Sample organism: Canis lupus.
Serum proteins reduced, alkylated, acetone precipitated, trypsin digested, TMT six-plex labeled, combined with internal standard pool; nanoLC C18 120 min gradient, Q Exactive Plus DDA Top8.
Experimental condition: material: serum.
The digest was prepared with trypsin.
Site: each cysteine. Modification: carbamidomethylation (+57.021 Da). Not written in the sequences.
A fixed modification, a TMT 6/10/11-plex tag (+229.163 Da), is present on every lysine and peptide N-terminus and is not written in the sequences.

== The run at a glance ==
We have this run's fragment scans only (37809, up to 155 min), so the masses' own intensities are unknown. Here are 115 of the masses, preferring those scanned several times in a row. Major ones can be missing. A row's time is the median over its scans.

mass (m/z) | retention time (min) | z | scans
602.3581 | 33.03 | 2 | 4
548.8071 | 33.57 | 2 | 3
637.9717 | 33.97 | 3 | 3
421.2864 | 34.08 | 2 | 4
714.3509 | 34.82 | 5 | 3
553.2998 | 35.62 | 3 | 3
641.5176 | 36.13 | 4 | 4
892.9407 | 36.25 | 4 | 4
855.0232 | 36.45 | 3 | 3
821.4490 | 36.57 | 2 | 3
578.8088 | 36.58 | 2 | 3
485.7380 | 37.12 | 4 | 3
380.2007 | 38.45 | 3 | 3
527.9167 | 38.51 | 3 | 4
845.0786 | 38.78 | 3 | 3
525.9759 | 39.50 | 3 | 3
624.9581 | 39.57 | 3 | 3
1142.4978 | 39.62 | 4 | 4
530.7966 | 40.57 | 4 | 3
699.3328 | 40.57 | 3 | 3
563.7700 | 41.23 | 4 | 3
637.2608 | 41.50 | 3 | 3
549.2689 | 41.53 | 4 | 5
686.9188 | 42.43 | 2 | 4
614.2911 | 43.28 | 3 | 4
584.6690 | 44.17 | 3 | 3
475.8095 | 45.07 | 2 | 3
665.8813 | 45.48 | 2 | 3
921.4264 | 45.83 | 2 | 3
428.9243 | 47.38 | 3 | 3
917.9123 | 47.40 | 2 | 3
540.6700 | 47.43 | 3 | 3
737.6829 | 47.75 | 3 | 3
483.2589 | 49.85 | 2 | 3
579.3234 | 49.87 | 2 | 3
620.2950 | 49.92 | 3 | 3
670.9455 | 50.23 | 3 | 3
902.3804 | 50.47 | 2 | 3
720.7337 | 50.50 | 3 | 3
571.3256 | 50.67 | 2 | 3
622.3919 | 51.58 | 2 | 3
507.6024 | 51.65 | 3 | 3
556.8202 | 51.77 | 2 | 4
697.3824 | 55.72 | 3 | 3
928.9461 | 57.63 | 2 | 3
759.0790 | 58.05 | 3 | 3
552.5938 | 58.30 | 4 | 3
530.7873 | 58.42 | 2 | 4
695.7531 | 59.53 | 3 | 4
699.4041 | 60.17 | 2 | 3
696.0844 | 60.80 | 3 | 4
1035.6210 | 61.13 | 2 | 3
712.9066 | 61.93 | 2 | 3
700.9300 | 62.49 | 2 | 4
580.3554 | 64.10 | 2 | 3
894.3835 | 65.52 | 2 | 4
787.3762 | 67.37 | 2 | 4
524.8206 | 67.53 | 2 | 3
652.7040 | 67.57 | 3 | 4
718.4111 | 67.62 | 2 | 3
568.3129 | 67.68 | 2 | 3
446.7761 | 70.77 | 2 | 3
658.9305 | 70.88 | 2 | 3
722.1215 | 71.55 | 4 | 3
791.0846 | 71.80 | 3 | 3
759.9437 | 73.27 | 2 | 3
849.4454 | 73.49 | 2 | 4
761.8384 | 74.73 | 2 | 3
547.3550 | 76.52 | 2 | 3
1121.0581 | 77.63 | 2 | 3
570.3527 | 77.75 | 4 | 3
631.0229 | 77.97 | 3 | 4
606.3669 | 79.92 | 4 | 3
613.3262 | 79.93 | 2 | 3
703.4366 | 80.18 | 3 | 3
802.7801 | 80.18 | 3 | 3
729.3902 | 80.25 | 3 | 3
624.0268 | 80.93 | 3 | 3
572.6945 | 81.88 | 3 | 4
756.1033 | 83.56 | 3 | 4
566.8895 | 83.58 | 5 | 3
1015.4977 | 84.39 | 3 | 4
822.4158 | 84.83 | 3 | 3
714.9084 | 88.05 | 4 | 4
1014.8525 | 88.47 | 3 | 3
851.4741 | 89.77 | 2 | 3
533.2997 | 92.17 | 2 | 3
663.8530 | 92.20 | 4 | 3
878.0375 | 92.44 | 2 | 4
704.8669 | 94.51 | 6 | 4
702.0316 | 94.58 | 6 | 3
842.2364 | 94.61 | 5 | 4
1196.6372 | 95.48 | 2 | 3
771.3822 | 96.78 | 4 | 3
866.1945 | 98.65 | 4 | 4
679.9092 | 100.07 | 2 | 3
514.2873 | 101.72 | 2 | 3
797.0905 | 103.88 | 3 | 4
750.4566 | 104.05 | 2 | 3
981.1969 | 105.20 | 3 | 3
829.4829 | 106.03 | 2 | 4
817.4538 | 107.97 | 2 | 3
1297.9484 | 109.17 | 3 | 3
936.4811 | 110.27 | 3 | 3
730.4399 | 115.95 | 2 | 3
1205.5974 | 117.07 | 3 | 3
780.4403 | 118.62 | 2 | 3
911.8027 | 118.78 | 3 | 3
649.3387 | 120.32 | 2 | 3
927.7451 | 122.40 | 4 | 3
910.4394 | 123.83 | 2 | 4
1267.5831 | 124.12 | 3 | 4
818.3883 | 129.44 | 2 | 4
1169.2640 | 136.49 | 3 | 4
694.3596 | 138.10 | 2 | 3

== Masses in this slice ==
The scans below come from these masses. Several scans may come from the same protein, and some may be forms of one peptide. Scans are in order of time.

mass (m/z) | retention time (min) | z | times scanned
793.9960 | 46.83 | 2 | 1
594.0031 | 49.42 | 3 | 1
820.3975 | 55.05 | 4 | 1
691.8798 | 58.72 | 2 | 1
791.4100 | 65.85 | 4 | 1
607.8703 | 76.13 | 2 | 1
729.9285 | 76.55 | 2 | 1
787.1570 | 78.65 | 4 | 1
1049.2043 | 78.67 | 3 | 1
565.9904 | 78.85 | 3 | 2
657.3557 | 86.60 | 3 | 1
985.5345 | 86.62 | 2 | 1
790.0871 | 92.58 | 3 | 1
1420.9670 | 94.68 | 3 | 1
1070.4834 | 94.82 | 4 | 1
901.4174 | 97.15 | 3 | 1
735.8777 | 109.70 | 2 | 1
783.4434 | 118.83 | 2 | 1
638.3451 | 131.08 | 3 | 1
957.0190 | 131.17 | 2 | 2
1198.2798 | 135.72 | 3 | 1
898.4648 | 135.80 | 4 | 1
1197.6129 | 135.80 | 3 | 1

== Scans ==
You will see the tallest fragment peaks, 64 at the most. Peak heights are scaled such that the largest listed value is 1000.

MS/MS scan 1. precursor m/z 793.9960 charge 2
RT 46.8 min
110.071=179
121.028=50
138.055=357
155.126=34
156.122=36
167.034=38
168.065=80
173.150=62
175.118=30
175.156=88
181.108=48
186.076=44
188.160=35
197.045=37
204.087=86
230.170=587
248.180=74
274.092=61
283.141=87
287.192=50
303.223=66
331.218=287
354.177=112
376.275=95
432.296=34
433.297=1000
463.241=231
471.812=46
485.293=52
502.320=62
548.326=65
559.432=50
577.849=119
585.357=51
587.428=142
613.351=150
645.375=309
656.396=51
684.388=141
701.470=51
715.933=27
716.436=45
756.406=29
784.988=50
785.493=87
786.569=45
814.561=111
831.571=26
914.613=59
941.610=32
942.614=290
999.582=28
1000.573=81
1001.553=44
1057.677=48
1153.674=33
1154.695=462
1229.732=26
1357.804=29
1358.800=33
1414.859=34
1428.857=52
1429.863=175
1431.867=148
What it could be:
1. KGGLQPN[Deamidated]GK, 99%
Ion assignments: 376.275 y_1, 433.297 y_2, 548.326 y_3, 645.375 y_4, 1000.573 y_8, 587.428 b_1, 701.470 b_3, 814.561 b_4, 942.614 b_5, 471.812 b_5 2+, 1154.695 b_7, 577.849 b_7 2+, 756.406 y_5-NH3, 559.432 a_1, 914.613 a_5, 784.988 p-H2O 2+, 785.493 p-NH3 2+, 230.170 cleaved tag

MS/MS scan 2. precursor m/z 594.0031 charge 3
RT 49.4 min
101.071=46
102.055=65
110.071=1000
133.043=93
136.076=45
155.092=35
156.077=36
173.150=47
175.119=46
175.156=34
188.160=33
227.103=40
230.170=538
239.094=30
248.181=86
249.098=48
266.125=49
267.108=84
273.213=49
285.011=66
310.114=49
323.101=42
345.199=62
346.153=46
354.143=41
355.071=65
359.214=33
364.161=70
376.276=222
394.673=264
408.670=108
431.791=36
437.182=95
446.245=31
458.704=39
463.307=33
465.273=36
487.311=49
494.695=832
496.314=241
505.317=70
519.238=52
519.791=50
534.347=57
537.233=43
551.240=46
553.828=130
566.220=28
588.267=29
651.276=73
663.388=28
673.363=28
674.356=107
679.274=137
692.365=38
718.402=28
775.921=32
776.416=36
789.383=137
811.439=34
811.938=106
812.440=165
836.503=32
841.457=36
What it could be:
1. DTLDN[Deamidated]EKEK, 99%
Ion assignments: 376.276 y_1, 505.317 y_2, 431.791 y_3 2+, 496.314 y_4 2+, 553.828 y_5 2+, 718.402 y_8 2+, 345.199 b_1, 446.245 b_2, 674.356 b_4, 789.383 b_5, 487.311 y_2-H2O, 102.055 imm E, 230.170 cleaved tag

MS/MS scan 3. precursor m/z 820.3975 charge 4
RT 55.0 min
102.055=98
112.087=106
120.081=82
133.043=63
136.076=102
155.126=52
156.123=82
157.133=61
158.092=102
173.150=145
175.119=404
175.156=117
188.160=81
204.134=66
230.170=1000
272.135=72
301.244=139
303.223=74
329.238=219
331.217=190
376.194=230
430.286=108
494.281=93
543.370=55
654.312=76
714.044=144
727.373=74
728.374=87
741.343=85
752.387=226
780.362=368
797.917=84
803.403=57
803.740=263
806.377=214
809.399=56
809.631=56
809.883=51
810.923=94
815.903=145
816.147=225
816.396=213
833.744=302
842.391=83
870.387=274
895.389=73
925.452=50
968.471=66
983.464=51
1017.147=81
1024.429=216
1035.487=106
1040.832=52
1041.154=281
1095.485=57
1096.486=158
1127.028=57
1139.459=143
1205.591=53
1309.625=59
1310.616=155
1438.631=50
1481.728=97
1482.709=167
What it could be:
1. TYCSEPEKVDKDDEDFQESNR, 99%
Ion assignments: 175.119 y_1, 376.194 y_3, 780.362 y_6, 895.389 y_7, 1024.429 y_8, 1139.459 y_9, 806.377 y_11 2+, 728.374 y_14 3+, 803.740 y_16 3+, 983.464 y_20 3+, 331.217 b_1, 494.281 b_2, 654.312 b_3, 741.343 b_4, 870.387 b_5, 1096.486 b_7, 727.373 b_8 2+, 714.044 b_12 3+, 752.387 b_13 3+, 833.744 b_15 3+, 925.452 b_17 3+, 968.471 b_18 3+, 1035.487 b_20 3+, 158.092 y_1-NH3, 272.135 y_2-NH3, 303.223 a_1, 842.391 a_5, 815.903 p-H2O 4+, 816.147 p-NH3 4+, 102.055 imm E, 112.087 imm R-NH3, 120.081 imm F, 133.043 imm C(cam), 136.076 imm Y, 230.170 cleaved tag, 816.396 p-NH3 4+ M+1

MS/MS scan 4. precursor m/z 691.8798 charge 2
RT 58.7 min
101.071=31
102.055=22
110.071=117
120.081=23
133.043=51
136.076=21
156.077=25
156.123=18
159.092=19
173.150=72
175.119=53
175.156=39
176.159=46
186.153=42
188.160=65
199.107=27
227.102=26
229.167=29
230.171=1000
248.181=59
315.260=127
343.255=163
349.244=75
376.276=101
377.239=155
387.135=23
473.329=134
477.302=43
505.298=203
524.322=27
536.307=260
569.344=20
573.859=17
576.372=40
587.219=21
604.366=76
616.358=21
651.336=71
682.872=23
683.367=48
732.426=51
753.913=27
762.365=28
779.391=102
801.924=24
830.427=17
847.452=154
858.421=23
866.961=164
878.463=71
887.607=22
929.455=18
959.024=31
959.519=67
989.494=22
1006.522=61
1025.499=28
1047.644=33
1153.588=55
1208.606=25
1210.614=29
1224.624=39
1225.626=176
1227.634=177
What it could be:
1. FQVQDCK, 99%
Ion assignments: 376.276 y_1, 536.307 y_2, 651.336 y_3, 779.391 y_4, 878.463 y_5, 1006.522 y_6, 377.239 b_1, 505.298 b_2, 604.366 b_3, 732.426 b_4, 847.452 b_5, 762.365 y_4-NH3, 989.494 y_6-NH3, 830.427 b_5-NH3, 349.244 a_1, 477.302 a_2, 576.372 a_3, 682.872 p-H2O 2+, 683.367 p-NH3 2+, 101.071 imm Q, 120.081 imm F, 133.043 imm C(cam), 230.171 cleaved tag

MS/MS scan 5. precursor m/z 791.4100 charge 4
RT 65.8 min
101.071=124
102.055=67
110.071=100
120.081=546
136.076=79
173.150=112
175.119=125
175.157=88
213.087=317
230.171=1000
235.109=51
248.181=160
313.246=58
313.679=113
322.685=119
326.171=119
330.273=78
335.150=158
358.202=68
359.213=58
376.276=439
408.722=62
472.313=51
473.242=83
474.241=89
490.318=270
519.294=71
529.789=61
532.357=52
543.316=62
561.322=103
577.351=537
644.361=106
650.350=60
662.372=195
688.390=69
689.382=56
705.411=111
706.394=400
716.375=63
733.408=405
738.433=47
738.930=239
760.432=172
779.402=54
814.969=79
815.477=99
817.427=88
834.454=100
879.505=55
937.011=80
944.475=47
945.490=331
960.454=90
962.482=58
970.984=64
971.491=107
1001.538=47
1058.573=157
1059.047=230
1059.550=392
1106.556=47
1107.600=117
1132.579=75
What it could be:
1. M[Oxidation]FTTAPDLVNKEDEDFQESNK with an M+1 precursor, 85%
Ion assignments: 376.276 y_1, 490.318 y_2, 577.351 y_3, 706.394 y_4, 834.454 y_5, 970.984 y_12 2+, 688.390 y_4-H2O, 817.427 y_5-NH3, 408.722 y_5-H2O 2+, 561.322 b_3-CH4SO, 662.372 b_4-CH4SO, 733.408 b_5-CH4SO, 779.402 b_5-H2O, 945.490 b_7-CH4SO, 1058.573 b_8-CH4SO, 326.171 int PDL, 716.375 int NKED, 101.071 imm Q, 102.055 imm E, 120.081 imm F, 230.171 cleaved tag, 971.491 y_12 2+ M+1

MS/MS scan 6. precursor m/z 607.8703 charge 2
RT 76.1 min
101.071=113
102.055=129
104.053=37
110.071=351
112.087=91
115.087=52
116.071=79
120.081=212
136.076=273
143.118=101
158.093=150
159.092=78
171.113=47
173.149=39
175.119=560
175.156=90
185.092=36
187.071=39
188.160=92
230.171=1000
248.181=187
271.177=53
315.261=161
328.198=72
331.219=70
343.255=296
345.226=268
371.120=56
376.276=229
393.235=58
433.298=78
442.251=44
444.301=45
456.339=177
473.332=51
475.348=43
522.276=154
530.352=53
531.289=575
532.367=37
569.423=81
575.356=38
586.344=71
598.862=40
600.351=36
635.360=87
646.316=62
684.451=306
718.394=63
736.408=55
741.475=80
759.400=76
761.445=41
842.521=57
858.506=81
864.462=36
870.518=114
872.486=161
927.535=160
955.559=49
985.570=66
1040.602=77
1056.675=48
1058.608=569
What it could be:
1. LLLDENIR, 99%
Ion assignments: 175.119 y_1, 531.289 y_4, 646.316 y_5, 759.400 y_6, 872.486 y_7, 343.255 b_1, 456.339 b_2, 569.423 b_3, 684.451 b_4, 927.535 b_6, 158.093 y_1-NH3, 271.177 y_2-NH3, 315.261 a_1, 598.862 p-H2O 2+, 102.055 imm E, 112.087 imm R-NH3, 230.171 cleaved tag

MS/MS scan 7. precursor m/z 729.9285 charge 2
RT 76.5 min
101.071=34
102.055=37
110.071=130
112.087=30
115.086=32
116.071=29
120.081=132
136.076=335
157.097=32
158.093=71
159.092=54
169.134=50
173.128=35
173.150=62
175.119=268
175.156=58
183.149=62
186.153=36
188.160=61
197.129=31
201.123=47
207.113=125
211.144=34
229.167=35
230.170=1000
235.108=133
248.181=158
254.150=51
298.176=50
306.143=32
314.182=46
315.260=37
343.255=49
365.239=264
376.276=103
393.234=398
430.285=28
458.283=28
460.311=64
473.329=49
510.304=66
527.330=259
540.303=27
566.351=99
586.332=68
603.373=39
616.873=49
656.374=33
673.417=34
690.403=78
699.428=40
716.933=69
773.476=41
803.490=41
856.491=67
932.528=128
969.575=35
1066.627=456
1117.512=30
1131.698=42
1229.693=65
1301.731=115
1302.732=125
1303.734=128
What it could be:
1. YPLSIEPVGVR, 99%
Ion assignments: 175.119 y_1, 527.330 y_5, 656.374 y_6, 856.491 y_8, 969.575 y_9, 1066.627 y_10, 393.234 b_1, 603.373 b_3, 690.403 b_4, 803.490 b_5, 932.528 b_6, 158.093 y_1-NH3, 314.182 y_3-NH3, 510.304 y_5-NH3, 365.239 a_1, 157.097 int VG, 169.134 int PV-CO, 173.128 int LS-CO, 183.149 int PL-CO, 197.129 int PV, 201.123 int LS, 211.144 int PL, 254.150 int PVG, 298.176 int PLS, 540.303 int PLSIE, 102.055 imm E, 112.087 imm R-NH3, 136.076 imm Y, 230.170 cleaved tag

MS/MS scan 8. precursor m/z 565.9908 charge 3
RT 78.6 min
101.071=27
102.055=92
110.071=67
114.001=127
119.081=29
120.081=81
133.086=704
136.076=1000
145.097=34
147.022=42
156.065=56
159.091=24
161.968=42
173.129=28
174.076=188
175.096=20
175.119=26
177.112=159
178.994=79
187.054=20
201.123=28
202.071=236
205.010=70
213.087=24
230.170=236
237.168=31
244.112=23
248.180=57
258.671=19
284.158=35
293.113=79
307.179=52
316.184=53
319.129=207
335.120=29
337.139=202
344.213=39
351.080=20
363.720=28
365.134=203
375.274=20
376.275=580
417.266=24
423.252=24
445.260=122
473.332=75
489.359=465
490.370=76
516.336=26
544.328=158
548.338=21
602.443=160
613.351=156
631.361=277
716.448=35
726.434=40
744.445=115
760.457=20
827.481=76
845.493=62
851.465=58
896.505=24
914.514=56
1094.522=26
What it could be: not identified

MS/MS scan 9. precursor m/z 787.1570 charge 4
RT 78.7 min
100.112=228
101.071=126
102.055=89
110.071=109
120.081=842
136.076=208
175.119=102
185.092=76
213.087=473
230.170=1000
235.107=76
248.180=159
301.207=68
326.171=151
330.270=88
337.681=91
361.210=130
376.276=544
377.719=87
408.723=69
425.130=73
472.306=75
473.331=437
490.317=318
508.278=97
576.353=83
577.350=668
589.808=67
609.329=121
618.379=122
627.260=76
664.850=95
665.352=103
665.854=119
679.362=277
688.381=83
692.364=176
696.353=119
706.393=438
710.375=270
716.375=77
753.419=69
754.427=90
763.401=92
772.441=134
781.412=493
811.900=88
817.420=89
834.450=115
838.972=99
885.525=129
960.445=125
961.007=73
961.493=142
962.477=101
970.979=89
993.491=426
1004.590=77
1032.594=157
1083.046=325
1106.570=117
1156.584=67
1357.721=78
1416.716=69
What it could be:
1. MFTTAPDLVNKEDEDFQESNK, 99%
Ion assignments: 376.276 y_1, 490.317 y_2, 577.350 y_3, 706.393 y_4, 834.450 y_5, 970.979 y_12 2+, 361.210 b_1, 508.278 b_2, 609.329 b_3, 710.375 b_4, 781.412 b_5, 993.491 b_7, 1106.570 b_8, 838.972 b_11 2+, 961.007 b_13 2+, 1083.046 b_15 2+, 1156.584 b_16 2+, 472.306 y_2-H2O, 688.381 y_4-H2O, 817.420 y_5-NH3, 408.723 y_5-H2O 2+, 962.477 y_12-NH3 2+, 692.364 b_4-H2O, 763.401 b_5-H2O, 753.419 a_5, 185.092 int PD-CO, 213.087 int PD, 326.171 int PDL, 716.375 int NKED, 101.071 imm Q, 102.055 imm E, 120.081 imm F, 230.170 cleaved tag

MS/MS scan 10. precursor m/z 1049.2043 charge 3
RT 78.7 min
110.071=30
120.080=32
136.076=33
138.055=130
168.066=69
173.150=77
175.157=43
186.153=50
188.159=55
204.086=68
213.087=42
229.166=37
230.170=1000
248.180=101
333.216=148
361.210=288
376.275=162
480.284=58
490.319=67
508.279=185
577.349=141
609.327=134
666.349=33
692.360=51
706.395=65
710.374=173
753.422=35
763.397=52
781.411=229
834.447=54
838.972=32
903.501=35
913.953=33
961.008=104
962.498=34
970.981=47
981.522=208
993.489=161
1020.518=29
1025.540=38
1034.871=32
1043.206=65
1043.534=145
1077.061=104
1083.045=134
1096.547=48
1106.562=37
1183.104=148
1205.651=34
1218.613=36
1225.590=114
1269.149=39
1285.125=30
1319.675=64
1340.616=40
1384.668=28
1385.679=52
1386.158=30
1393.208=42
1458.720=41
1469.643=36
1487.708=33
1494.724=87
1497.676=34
The same neutral mass as scan 9, at another charge and at about the same time. Shared peaks include that scan's b_13 2+, b_15 2+, y_1, y_2, y_3, y_4, y_5 and y_12 2+.
What it could be:
1. MFTTAPDLVNKEDEDFQESNK, 99%
Ion assignments: 376.275 y_1, 490.319 y_2, 577.349 y_3, 706.395 y_4, 834.447 y_5, 981.522 y_6, 1096.547 y_7, 1225.590 y_8, 1340.616 y_9, 1469.643 y_10, 913.953 y_11 2+, 970.981 y_12 2+, 1020.518 y_13 2+, 1077.061 y_14 2+, 1183.104 y_16 2+, 1218.613 y_17 2+, 1269.149 y_18 2+, 1393.208 y_20 2+, 361.210 b_1, 508.279 b_2, 609.327 b_3, 710.374 b_4, 781.411 b_5, 993.489 b_7, 1106.562 b_8, 1205.651 b_9, 1319.675 b_10, 838.972 b_11 2+, 903.501 b_12 2+, 961.008 b_13 2+, 1025.540 b_14 2+, 1083.045 b_15 2+, 1285.125 b_18 2+, 1385.679 b_20 2+, 1384.668 y_20-NH3 2+, 692.360 b_4-H2O, 763.397 b_5-H2O, 333.216 a_1, 480.284 a_2, 1043.206 p-H2O 3+, 1043.534 p-NH3 3+, 213.087 int PD, 120.080 imm F, 230.170 cleaved tag

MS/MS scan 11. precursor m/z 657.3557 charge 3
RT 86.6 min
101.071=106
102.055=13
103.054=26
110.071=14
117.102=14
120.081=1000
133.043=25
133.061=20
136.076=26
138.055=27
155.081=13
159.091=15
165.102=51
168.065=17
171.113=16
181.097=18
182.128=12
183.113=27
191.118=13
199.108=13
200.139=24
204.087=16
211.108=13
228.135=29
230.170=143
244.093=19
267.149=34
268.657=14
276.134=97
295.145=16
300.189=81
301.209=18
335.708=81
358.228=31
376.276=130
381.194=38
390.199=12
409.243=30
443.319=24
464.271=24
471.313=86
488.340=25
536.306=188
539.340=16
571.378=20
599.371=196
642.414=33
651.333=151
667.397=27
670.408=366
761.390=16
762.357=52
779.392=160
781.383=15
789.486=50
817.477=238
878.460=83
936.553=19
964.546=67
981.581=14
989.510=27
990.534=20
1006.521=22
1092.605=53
Relative to scan 4, this peptide measures about 587.30 Da heavier. Shared peaks include that scan's y_1, y_2, y_3, y_4, y_5 and y_6. Shifted by that mass: that scan's b_1 to 964.546 (b_7 here), b_2 to 1092.605 (b_8 here).
What it could be:
1. AGLQAFFQVQDCK, 99%
Ion assignments: 376.276 y_1, 536.306 y_2, 268.657 y_2 2+, 651.333 y_3, 779.392 y_4, 390.199 y_4 2+, 878.460 y_5, 1006.521 y_6, 301.209 b_1, 358.228 b_2, 471.313 b_3, 599.371 b_4, 670.408 b_5, 817.477 b_6, 964.546 b_7, 1092.605 b_8, 381.194 y_4-H2O 2+, 443.319 a_3, 571.378 a_4, 642.414 a_5, 789.486 a_6, 936.553 a_7, 171.113 int GL, 200.139 int QV-CO, 228.135 int QV, 244.093 int QD, 267.149 int FF-CO, 276.134 int FQ, 295.145 int FF, 101.071 imm Q, 120.081 imm F, 133.043 imm C(cam), 230.170 cleaved tag

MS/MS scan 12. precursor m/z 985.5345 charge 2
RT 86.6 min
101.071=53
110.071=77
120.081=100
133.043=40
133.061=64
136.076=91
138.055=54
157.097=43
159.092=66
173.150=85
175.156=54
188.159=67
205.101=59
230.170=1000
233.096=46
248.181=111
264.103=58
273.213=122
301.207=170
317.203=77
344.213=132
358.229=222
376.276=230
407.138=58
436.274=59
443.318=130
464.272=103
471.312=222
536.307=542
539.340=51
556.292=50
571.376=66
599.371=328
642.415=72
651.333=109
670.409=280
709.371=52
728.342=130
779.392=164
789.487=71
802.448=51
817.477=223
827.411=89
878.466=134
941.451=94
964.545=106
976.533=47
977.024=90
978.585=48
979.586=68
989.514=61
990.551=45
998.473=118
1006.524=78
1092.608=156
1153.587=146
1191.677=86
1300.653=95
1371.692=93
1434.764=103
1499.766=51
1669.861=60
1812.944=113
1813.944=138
Same neutral mass as scan 11, in a different charge state and at about the same time. Recurring here: that scan's b_7, b_8, y_1, y_2, y_3, y_4, y_5 and y_6.
What it could be:
1. AGLQAFFQVQDCK, 99%
Ion assignments: 376.276 y_1, 536.307 y_2, 651.333 y_3, 779.392 y_4, 878.466 y_5, 1006.524 y_6, 1153.587 y_7, 1300.653 y_8, 1371.692 y_9, 1669.861 y_12, 301.207 b_1, 358.229 b_2, 471.312 b_3, 599.371 b_4, 670.409 b_5, 817.477 b_6, 964.545 b_7, 1092.608 b_8, 1191.677 b_9, 1434.764 b_11, 273.213 a_1, 443.318 a_3, 571.376 a_4, 642.415 a_5, 789.487 a_6, 976.533 p-H2O 2+, 977.024 p-NH3 2+, 101.071 imm Q, 120.081 imm F, 133.043 imm C(cam), 230.170 cleaved tag

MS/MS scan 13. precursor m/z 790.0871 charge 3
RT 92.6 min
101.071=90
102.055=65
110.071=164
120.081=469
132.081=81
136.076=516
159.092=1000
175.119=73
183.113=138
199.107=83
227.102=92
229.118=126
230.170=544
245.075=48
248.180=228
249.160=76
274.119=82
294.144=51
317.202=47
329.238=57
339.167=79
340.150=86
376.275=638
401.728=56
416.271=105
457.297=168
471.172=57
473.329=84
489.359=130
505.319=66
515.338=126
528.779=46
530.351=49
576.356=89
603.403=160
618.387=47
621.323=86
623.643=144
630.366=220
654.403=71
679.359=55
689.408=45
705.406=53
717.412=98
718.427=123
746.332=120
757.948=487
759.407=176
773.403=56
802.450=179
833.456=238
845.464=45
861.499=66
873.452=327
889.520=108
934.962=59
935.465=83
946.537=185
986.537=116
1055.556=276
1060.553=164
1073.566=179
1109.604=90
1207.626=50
What it could be:
1. SVVDENLSWYLDDNIK, 99%
Ion assignments: 376.275 y_1, 489.359 y_2, 603.403 y_3, 718.427 y_4, 833.456 y_5, 946.537 y_6, 1109.604 y_7, 317.202 b_1, 416.271 b_2, 515.338 b_3, 630.366 b_4, 759.407 b_5, 873.452 b_6, 986.537 b_7, 1073.566 b_8, 1055.556 b_8-H2O, 229.118 int LD, 245.075 int DE, 274.119 int SW, 102.055 imm E, 136.076 imm Y, 159.092 imm W, 230.170 cleaved tag

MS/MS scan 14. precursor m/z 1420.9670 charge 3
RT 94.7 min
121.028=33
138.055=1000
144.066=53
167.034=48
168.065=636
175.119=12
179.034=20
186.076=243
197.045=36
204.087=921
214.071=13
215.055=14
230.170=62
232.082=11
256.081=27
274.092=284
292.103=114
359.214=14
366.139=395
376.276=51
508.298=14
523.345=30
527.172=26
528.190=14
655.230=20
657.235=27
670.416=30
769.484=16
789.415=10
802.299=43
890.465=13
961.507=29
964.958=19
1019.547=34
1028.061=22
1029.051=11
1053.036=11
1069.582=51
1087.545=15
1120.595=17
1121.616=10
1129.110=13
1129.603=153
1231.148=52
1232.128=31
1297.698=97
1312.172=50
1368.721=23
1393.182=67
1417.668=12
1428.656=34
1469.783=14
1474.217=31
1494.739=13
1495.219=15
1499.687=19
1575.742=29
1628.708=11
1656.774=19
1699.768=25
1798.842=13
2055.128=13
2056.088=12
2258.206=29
What it could be:
1. EN[Glycan:HexNAc4Hex5NeuAc2]LTAPGSASEVFFK with an M+1 precursor, 90%
Ion assignments: 376.276 y_1, 523.345 y_2, 670.416 y_3, 769.484 y_4, 1297.698 y_10, 1368.721 y_11, 1469.783 y_12, 359.214 b_1, 138.055 HexNAc fragment oxonium, 144.066 HexNAc fragment oxonium, 168.065 HexNAc-2H2O oxonium, 186.076 HexNAc-H2O oxonium, 204.087 HexNAc oxonium, 274.092 NeuAc-H2O oxonium, 292.103 NeuAc oxonium, 366.139 HexHexNAc oxonium, 528.190 Hex2HexNAc oxonium, 657.235 HexHexNAcNeuAc oxonium, 1028.061 Y0 2+, 1129.603 Y1 2+, 1231.148 Y2 2+, 1312.172 Y3 2+, 1393.182 Y4 2+, 1474.217 Y5 2+, 2055.128 Y0, 2258.206 Y1, 230.170 cleaved tag

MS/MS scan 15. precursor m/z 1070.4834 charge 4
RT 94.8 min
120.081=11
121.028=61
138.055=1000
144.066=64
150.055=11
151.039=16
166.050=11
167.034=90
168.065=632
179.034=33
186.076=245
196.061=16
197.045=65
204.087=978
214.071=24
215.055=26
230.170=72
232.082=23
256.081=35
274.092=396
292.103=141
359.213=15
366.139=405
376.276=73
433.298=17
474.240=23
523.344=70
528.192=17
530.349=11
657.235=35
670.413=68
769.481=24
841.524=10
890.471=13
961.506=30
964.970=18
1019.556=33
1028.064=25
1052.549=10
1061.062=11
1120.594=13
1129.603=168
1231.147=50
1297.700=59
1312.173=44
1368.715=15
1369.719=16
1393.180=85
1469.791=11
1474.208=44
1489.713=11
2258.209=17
What it could be:
1. ENLTAPGSASEVFFK carrying about 2223 Da of N-glycan of unsettled composition, taking the precursor as the M+1 isotope peak, 90%
Ion assignments: 376.276 y_1, 523.344 y_2, 670.413 y_3, 769.481 y_4, 1297.700 y_10, 1469.791 y_12, 359.213 b_1, 1052.549 b_9-H2O, 138.055 HexNAc fragment oxonium, 144.066 HexNAc fragment oxonium, 168.065 HexNAc-2H2O oxonium, 186.076 HexNAc-H2O oxonium, 204.087 HexNAc oxonium, 366.139 HexHexNAc oxonium, 528.192 Hex2HexNAc oxonium, 1028.064 Y0 2+, 1129.603 Y1 2+, 1231.147 Y2 2+, 1312.173 Y3 2+, 1474.208 Y5 2+, 2258.209 Y1, 120.081 imm F, 230.170 cleaved tag

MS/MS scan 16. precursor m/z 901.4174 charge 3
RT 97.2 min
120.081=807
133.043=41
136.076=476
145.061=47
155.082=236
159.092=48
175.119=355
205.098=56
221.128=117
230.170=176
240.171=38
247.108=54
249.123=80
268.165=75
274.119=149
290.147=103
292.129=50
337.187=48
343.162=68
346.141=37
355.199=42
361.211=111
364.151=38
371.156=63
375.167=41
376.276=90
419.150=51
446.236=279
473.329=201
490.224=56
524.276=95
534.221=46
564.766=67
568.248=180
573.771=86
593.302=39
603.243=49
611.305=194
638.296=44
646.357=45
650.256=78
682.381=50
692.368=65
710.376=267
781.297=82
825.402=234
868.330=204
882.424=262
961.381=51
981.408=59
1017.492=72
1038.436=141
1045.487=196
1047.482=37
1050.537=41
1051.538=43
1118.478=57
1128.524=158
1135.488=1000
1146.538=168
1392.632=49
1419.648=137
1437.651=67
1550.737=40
What it could be:
1. MYSVNGYTFGSLP[Oxidation]GLSMCAEDR with an M+2 precursor, 98%
Ion assignments: 175.119 y_1, 290.147 y_2, 490.224 y_4, 650.256 y_5, 781.297 y_6, 868.330 y_7, 981.408 y_8, 1038.436 y_9, 361.211 b_1, 524.276 b_2, 611.305 b_3, 710.376 b_4, 593.302 b_3-H2O, 692.368 b_4-H2O, 1128.524 b_8-NH3, 1419.648 b_11-NH3, 682.381 a_4, 145.061 int GS, 205.098 int FG, 221.128 int TF-CO, 249.123 int TF, 274.119 int FGS-H2O, 292.129 int FGS, 120.081 imm F, 133.043 imm C(cam), 136.076 imm Y, 230.170 cleaved tag

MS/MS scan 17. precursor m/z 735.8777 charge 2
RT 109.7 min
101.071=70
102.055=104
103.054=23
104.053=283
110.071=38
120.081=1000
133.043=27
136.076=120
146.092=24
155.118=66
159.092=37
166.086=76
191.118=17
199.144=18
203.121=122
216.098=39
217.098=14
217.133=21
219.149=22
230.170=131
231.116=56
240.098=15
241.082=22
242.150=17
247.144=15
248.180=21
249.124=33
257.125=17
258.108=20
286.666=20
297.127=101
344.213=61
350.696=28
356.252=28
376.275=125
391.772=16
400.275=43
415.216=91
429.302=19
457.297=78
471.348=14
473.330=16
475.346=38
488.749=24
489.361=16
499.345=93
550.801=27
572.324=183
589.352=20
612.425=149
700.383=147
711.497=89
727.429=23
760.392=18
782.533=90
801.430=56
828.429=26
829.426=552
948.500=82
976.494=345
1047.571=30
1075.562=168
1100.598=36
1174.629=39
What it could be:
1. NIDQEFVVMF, 99%
Ion assignments: 166.086 y_1, 297.127 y_2, 344.213 b_1, 457.297 b_2, 572.324 b_3, 700.383 b_4, 829.426 b_5, 976.494 b_6, 1075.562 b_7, 1174.629 b_8, 429.302 a_2, 801.430 a_5, 948.500 a_6, 1047.571 a_7, 199.144 int VV, 203.121 int VM-CO, 219.149 int FV-CO, 231.116 int VM, 240.098 int QE-H2O, 247.144 int FV, 258.108 int QE, 101.071 imm Q, 102.055 imm E, 104.053 imm M, 120.081 imm F, 230.170 cleaved tag

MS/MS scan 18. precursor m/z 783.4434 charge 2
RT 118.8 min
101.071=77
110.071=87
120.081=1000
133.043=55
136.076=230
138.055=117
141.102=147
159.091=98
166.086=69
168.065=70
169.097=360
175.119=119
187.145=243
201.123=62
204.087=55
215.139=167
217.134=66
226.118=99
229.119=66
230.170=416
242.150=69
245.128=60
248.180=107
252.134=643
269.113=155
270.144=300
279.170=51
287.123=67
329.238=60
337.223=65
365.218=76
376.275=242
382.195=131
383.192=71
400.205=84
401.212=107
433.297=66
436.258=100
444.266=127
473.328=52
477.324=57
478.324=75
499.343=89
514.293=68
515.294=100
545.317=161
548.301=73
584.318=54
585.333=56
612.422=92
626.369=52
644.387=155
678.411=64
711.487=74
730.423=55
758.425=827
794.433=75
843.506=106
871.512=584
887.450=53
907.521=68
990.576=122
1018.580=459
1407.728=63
What it could be:
1. VDTVNLFPATLF, 99%
Ion assignments: 166.086 y_1, 279.170 y_2, 329.238 b_1, 444.266 b_2, 545.317 b_3, 644.387 b_4, 758.425 b_5, 871.512 b_6, 1018.580 b_7, 626.369 b_4-H2O, 252.134 int PAT-H2O, 270.144 int PAT, 120.081 imm F, 230.170 cleaved tag

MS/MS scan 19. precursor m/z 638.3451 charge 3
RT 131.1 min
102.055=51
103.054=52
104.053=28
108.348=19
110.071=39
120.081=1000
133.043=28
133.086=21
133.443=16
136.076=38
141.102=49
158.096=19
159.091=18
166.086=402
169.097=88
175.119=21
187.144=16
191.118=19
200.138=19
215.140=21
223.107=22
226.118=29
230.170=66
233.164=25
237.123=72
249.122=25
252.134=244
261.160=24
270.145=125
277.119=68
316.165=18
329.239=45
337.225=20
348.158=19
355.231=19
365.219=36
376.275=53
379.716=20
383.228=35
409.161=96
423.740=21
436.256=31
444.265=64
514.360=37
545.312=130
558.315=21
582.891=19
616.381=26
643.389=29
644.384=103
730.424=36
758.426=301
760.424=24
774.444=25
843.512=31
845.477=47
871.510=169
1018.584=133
Against scan 18, this peptide measures about 347.14 Da heavier. Shared peaks include that scan's b_1, b_2, b_3, b_4, b_5, b_6, b_7 and y_1.
What it could be:
1. VDTVNLFPATLFEAF, 99%
Ion assignments: 166.086 y_1, 237.123 y_2, 329.239 b_1, 444.265 b_2, 545.312 b_3, 644.384 b_4, 758.426 b_5, 871.510 b_6, 1018.584 b_7, 348.158 y_3-H2O, 843.512 a_6, 141.102 int PA-CO, 169.097 int PA, 187.144 int TL-CO, 215.140 int TL, 233.164 int LF-CO, 249.122 int FE-CO, 252.134 int PAT-H2O, 261.160 int LF, 270.145 int PAT, 277.119 int FE, 316.165 int FPA, 383.228 int PATL, 102.055 imm E, 120.081 imm F, 230.170 cleaved tag

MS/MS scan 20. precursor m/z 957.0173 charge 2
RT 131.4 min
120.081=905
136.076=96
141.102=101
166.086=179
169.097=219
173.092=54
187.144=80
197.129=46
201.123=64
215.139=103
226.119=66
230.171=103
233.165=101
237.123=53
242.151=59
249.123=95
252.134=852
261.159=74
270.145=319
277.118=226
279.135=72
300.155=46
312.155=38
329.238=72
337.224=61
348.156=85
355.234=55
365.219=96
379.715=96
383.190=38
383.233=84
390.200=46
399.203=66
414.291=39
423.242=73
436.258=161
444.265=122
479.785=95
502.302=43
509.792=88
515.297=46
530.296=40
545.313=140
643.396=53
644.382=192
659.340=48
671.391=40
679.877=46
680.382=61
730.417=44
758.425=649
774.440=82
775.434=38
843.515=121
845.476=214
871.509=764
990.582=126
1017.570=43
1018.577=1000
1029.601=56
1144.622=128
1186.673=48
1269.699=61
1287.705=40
Same neutral mass as scan 19, in a different charge state and at about the same time. The peaks in common include that scan's b_2, b_3, b_4, b_5, b_6, b_7, y_1 and y_2.
What it could be:
1. VDTVNLFPATLFEAF, 99%
Ion assignments: 166.086 y_1, 237.123 y_2, 329.238 b_1, 444.265 b_2, 545.313 b_3, 644.382 b_4, 758.425 b_5, 871.509 b_6, 1018.577 b_7, 1186.673 b_9, 1287.705 b_10, 348.156 y_3-H2O, 1269.699 b_10-H2O, 843.515 a_6, 990.582 a_7, 141.102 int PA-CO, 169.097 int PA, 173.092 int AT, 187.144 int TL-CO, 197.129 int TL-H2O, 201.123 int TV, 215.139 int TL, 233.165 int LF-CO, 249.123 int FE-CO, 252.134 int PAT-H2O, 261.159 int LF, 270.145 int PAT, 277.118 int FE, 390.200 int LFE, 530.296 int PATLF, 659.340 int PATLFE, 120.081 imm F, 230.171 cleaved tag

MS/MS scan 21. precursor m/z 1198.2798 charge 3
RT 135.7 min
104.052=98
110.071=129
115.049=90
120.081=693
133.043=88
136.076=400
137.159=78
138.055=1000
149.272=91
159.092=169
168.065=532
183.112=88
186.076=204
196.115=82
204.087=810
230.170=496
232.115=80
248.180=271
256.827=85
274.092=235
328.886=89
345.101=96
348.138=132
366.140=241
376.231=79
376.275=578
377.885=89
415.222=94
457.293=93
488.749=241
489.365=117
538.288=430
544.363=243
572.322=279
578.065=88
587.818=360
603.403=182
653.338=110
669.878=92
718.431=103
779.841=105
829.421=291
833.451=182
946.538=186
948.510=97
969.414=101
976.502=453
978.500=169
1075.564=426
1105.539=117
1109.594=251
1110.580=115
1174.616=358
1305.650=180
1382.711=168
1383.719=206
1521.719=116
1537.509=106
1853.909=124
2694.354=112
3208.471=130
What it could be:
1. NIDQEFVVMFSVVDENLSWYLDDNIK with an M+2 precursor, 98%
Ion assignments: 376.275 y_1, 489.365 y_2, 603.403 y_3, 718.431 y_4, 833.451 y_5, 946.538 y_6, 1109.594 y_7, 1382.711 y_9, 1853.909 y_13, 457.293 b_2, 572.322 b_3, 829.421 b_5, 976.502 b_6, 1075.564 b_7, 1174.616 b_8, 1305.650 b_9, 345.101 int DDN, 104.052 imm M, 120.081 imm F, 136.076 imm Y, 159.092 imm W, 230.170 cleaved tag, 1383.719 y_9 M+1

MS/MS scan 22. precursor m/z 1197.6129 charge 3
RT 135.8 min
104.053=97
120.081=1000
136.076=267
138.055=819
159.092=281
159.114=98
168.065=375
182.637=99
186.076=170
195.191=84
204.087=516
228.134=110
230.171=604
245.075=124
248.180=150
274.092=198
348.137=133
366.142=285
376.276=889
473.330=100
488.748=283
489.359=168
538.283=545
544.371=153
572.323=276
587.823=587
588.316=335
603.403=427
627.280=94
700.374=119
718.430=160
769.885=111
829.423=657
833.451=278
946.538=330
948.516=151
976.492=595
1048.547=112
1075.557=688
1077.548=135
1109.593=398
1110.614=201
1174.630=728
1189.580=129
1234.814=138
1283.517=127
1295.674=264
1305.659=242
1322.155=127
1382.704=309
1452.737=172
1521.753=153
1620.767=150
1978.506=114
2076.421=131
Relative to scan 13, the neutral mass is about 1222.58 Da heavier. The peaks in common include that scan's y_1, y_2, y_3, y_4, y_5, y_6 and y_7.
What it could be:
1. NIDQEFVVMFSVVDENLSWYLDDNIK, 99%
Ion assignments: 376.276 y_1, 489.359 y_2, 603.403 y_3, 718.430 y_4, 833.451 y_5, 946.538 y_6, 1109.593 y_7, 1295.674 y_8, 1382.704 y_9, 572.323 b_3, 700.374 b_4, 829.423 b_5, 976.492 b_6, 1075.557 b_7, 1174.630 b_8, 1305.659 b_9, 1452.737 b_10, 1521.753 b_11-H2O, 228.134 int NL, 245.075 int DE, 104.053 imm M, 120.081 imm F, 136.076 imm Y, 159.092 imm W, 230.171 cleaved tag

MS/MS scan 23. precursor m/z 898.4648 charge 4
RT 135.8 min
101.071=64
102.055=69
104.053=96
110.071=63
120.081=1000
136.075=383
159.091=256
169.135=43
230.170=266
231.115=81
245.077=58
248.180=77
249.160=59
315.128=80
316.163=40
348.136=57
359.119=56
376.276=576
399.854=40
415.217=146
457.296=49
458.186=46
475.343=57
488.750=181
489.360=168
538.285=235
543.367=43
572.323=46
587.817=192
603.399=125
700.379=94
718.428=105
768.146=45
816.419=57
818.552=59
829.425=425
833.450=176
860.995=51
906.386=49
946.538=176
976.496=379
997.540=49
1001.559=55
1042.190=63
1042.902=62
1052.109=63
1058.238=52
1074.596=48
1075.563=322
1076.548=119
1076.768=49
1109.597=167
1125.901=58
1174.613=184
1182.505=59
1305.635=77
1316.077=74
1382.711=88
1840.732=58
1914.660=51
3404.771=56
The same neutral mass as scan 22, at another charge and at about the same time. Shared peaks include that scan's y_1, y_2, y_3, y_4, y_5, y_6, y_7 and y_9.
What it could be:
1. NIDQEFVVMFSVVDENLSWYLDDNIK, 90%
Ion assignments: 376.276 y_1, 489.360 y_2, 603.399 y_3, 718.428 y_4, 833.450 y_5, 946.538 y_6, 1109.597 y_7, 1382.711 y_9, 457.296 b_2, 572.323 b_3, 700.379 b_4, 829.425 b_5, 976.496 b_6, 1075.563 b_7, 1174.613 b_8, 816.419 y_5-NH3, 231.115 int VM, 245.077 int DE, 359.119 int DEN, 458.186 int VDEN, 101.071 imm Q, 102.055 imm E, 104.053 imm M, 120.081 imm F, 136.075 imm Y, 159.091 imm W, 230.170 cleaved tag

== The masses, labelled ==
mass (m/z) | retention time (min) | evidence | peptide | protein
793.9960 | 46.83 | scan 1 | KGGLQPN[Deamidated]GK | Ceruloplasmin (A0A8C0MN86)
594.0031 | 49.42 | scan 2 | DTLDN[Deamidated]EKEK | Ceruloplasmin (A0A8C0MN86)
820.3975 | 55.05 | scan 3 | TYCSEPEKVDKDDEDFQESNR | Ceruloplasmin (A0A8C0MN86)
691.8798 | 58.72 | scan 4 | FQVQDCK | Ceruloplasmin (A0A8C0MN86)
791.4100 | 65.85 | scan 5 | M[Oxidation]FTTAPDLVNKEDEDFQESNK with an M+1 precursor | Ceruloplasmin (A0A8C0MN86)
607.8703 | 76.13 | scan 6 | LLLDENIR | Ceruloplasmin (A0A8C0MN86)
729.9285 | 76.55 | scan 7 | YPLSIEPVGVR | Ceruloplasmin (A0A8C0MN86)
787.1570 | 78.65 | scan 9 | MFTTAPDLVNKEDEDFQESNK | Ceruloplasmin (A0A8C0MN86)
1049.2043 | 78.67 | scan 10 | MFTTAPDLVNKEDEDFQESNK | Ceruloplasmin (A0A8C0MN86)
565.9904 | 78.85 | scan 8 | unknown | -
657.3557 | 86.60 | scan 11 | AGLQAFFQVQDCK | Ceruloplasmin (A0A8C0MN86)
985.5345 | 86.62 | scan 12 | AGLQAFFQVQDCK | Ceruloplasmin (A0A8C0MN86)
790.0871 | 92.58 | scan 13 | SVVDENLSWYLDDNIK | Ceruloplasmin (A0A8C0MN86)
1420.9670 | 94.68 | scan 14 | EN[Glycan:HexNAc4Hex5NeuAc2]LTAPGSASEVFFK with an M+1 precursor | Ceruloplasmin (A0A8C0MN86)
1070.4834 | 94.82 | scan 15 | ENLTAPGSASEVFFK with an N-glycan of about 2223 Da, composition not settled, taking the precursor as the M+1 isotope peak | Ceruloplasmin (A0A8C0MN86)
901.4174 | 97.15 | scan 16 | MYSVNGYTFGSLP[Oxidation]GLSMCAEDR with an M+2 precursor | Ceruloplasmin (A0A8C0MN86)
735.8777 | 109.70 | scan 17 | NIDQEFVVMF | Ceruloplasmin (A0A8C0MN86)
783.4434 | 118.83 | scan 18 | VDTVNLFPATLF | Ceruloplasmin (A0A8C0MN86)
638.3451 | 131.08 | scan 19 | VDTVNLFPATLFEAF | Ceruloplasmin (A0A8C0MN86)
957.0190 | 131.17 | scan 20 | VDTVNLFPATLFEAF | Ceruloplasmin (A0A8C0MN86)
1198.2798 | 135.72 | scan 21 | NIDQEFVVMFSVVDENLSWYLDDNIK with an M+2 precursor | Ceruloplasmin (A0A8C0MN86)
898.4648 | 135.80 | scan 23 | NIDQEFVVMFSVVDENLSWYLDDNIK | Ceruloplasmin (A0A8C0MN86)
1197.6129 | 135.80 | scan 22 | NIDQEFVVMFSVVDENLSWYLDDNIK | Ceruloplasmin (A0A8C0MN86)

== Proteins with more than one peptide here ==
- Scans 1, 2, 3, 4, 5, 6, 7, 9, 10, 11, 12, 13, 14, 15, 16, 17, 18, 19, 20, 21, 22 and 23: 15 peptides of Ceruloplasmin (A0A8C0MN86). These scans cover residues 203-280, 311-325, 346-358, 396-410, 471-481, 562-570 and 591-619 of its 1065 residues.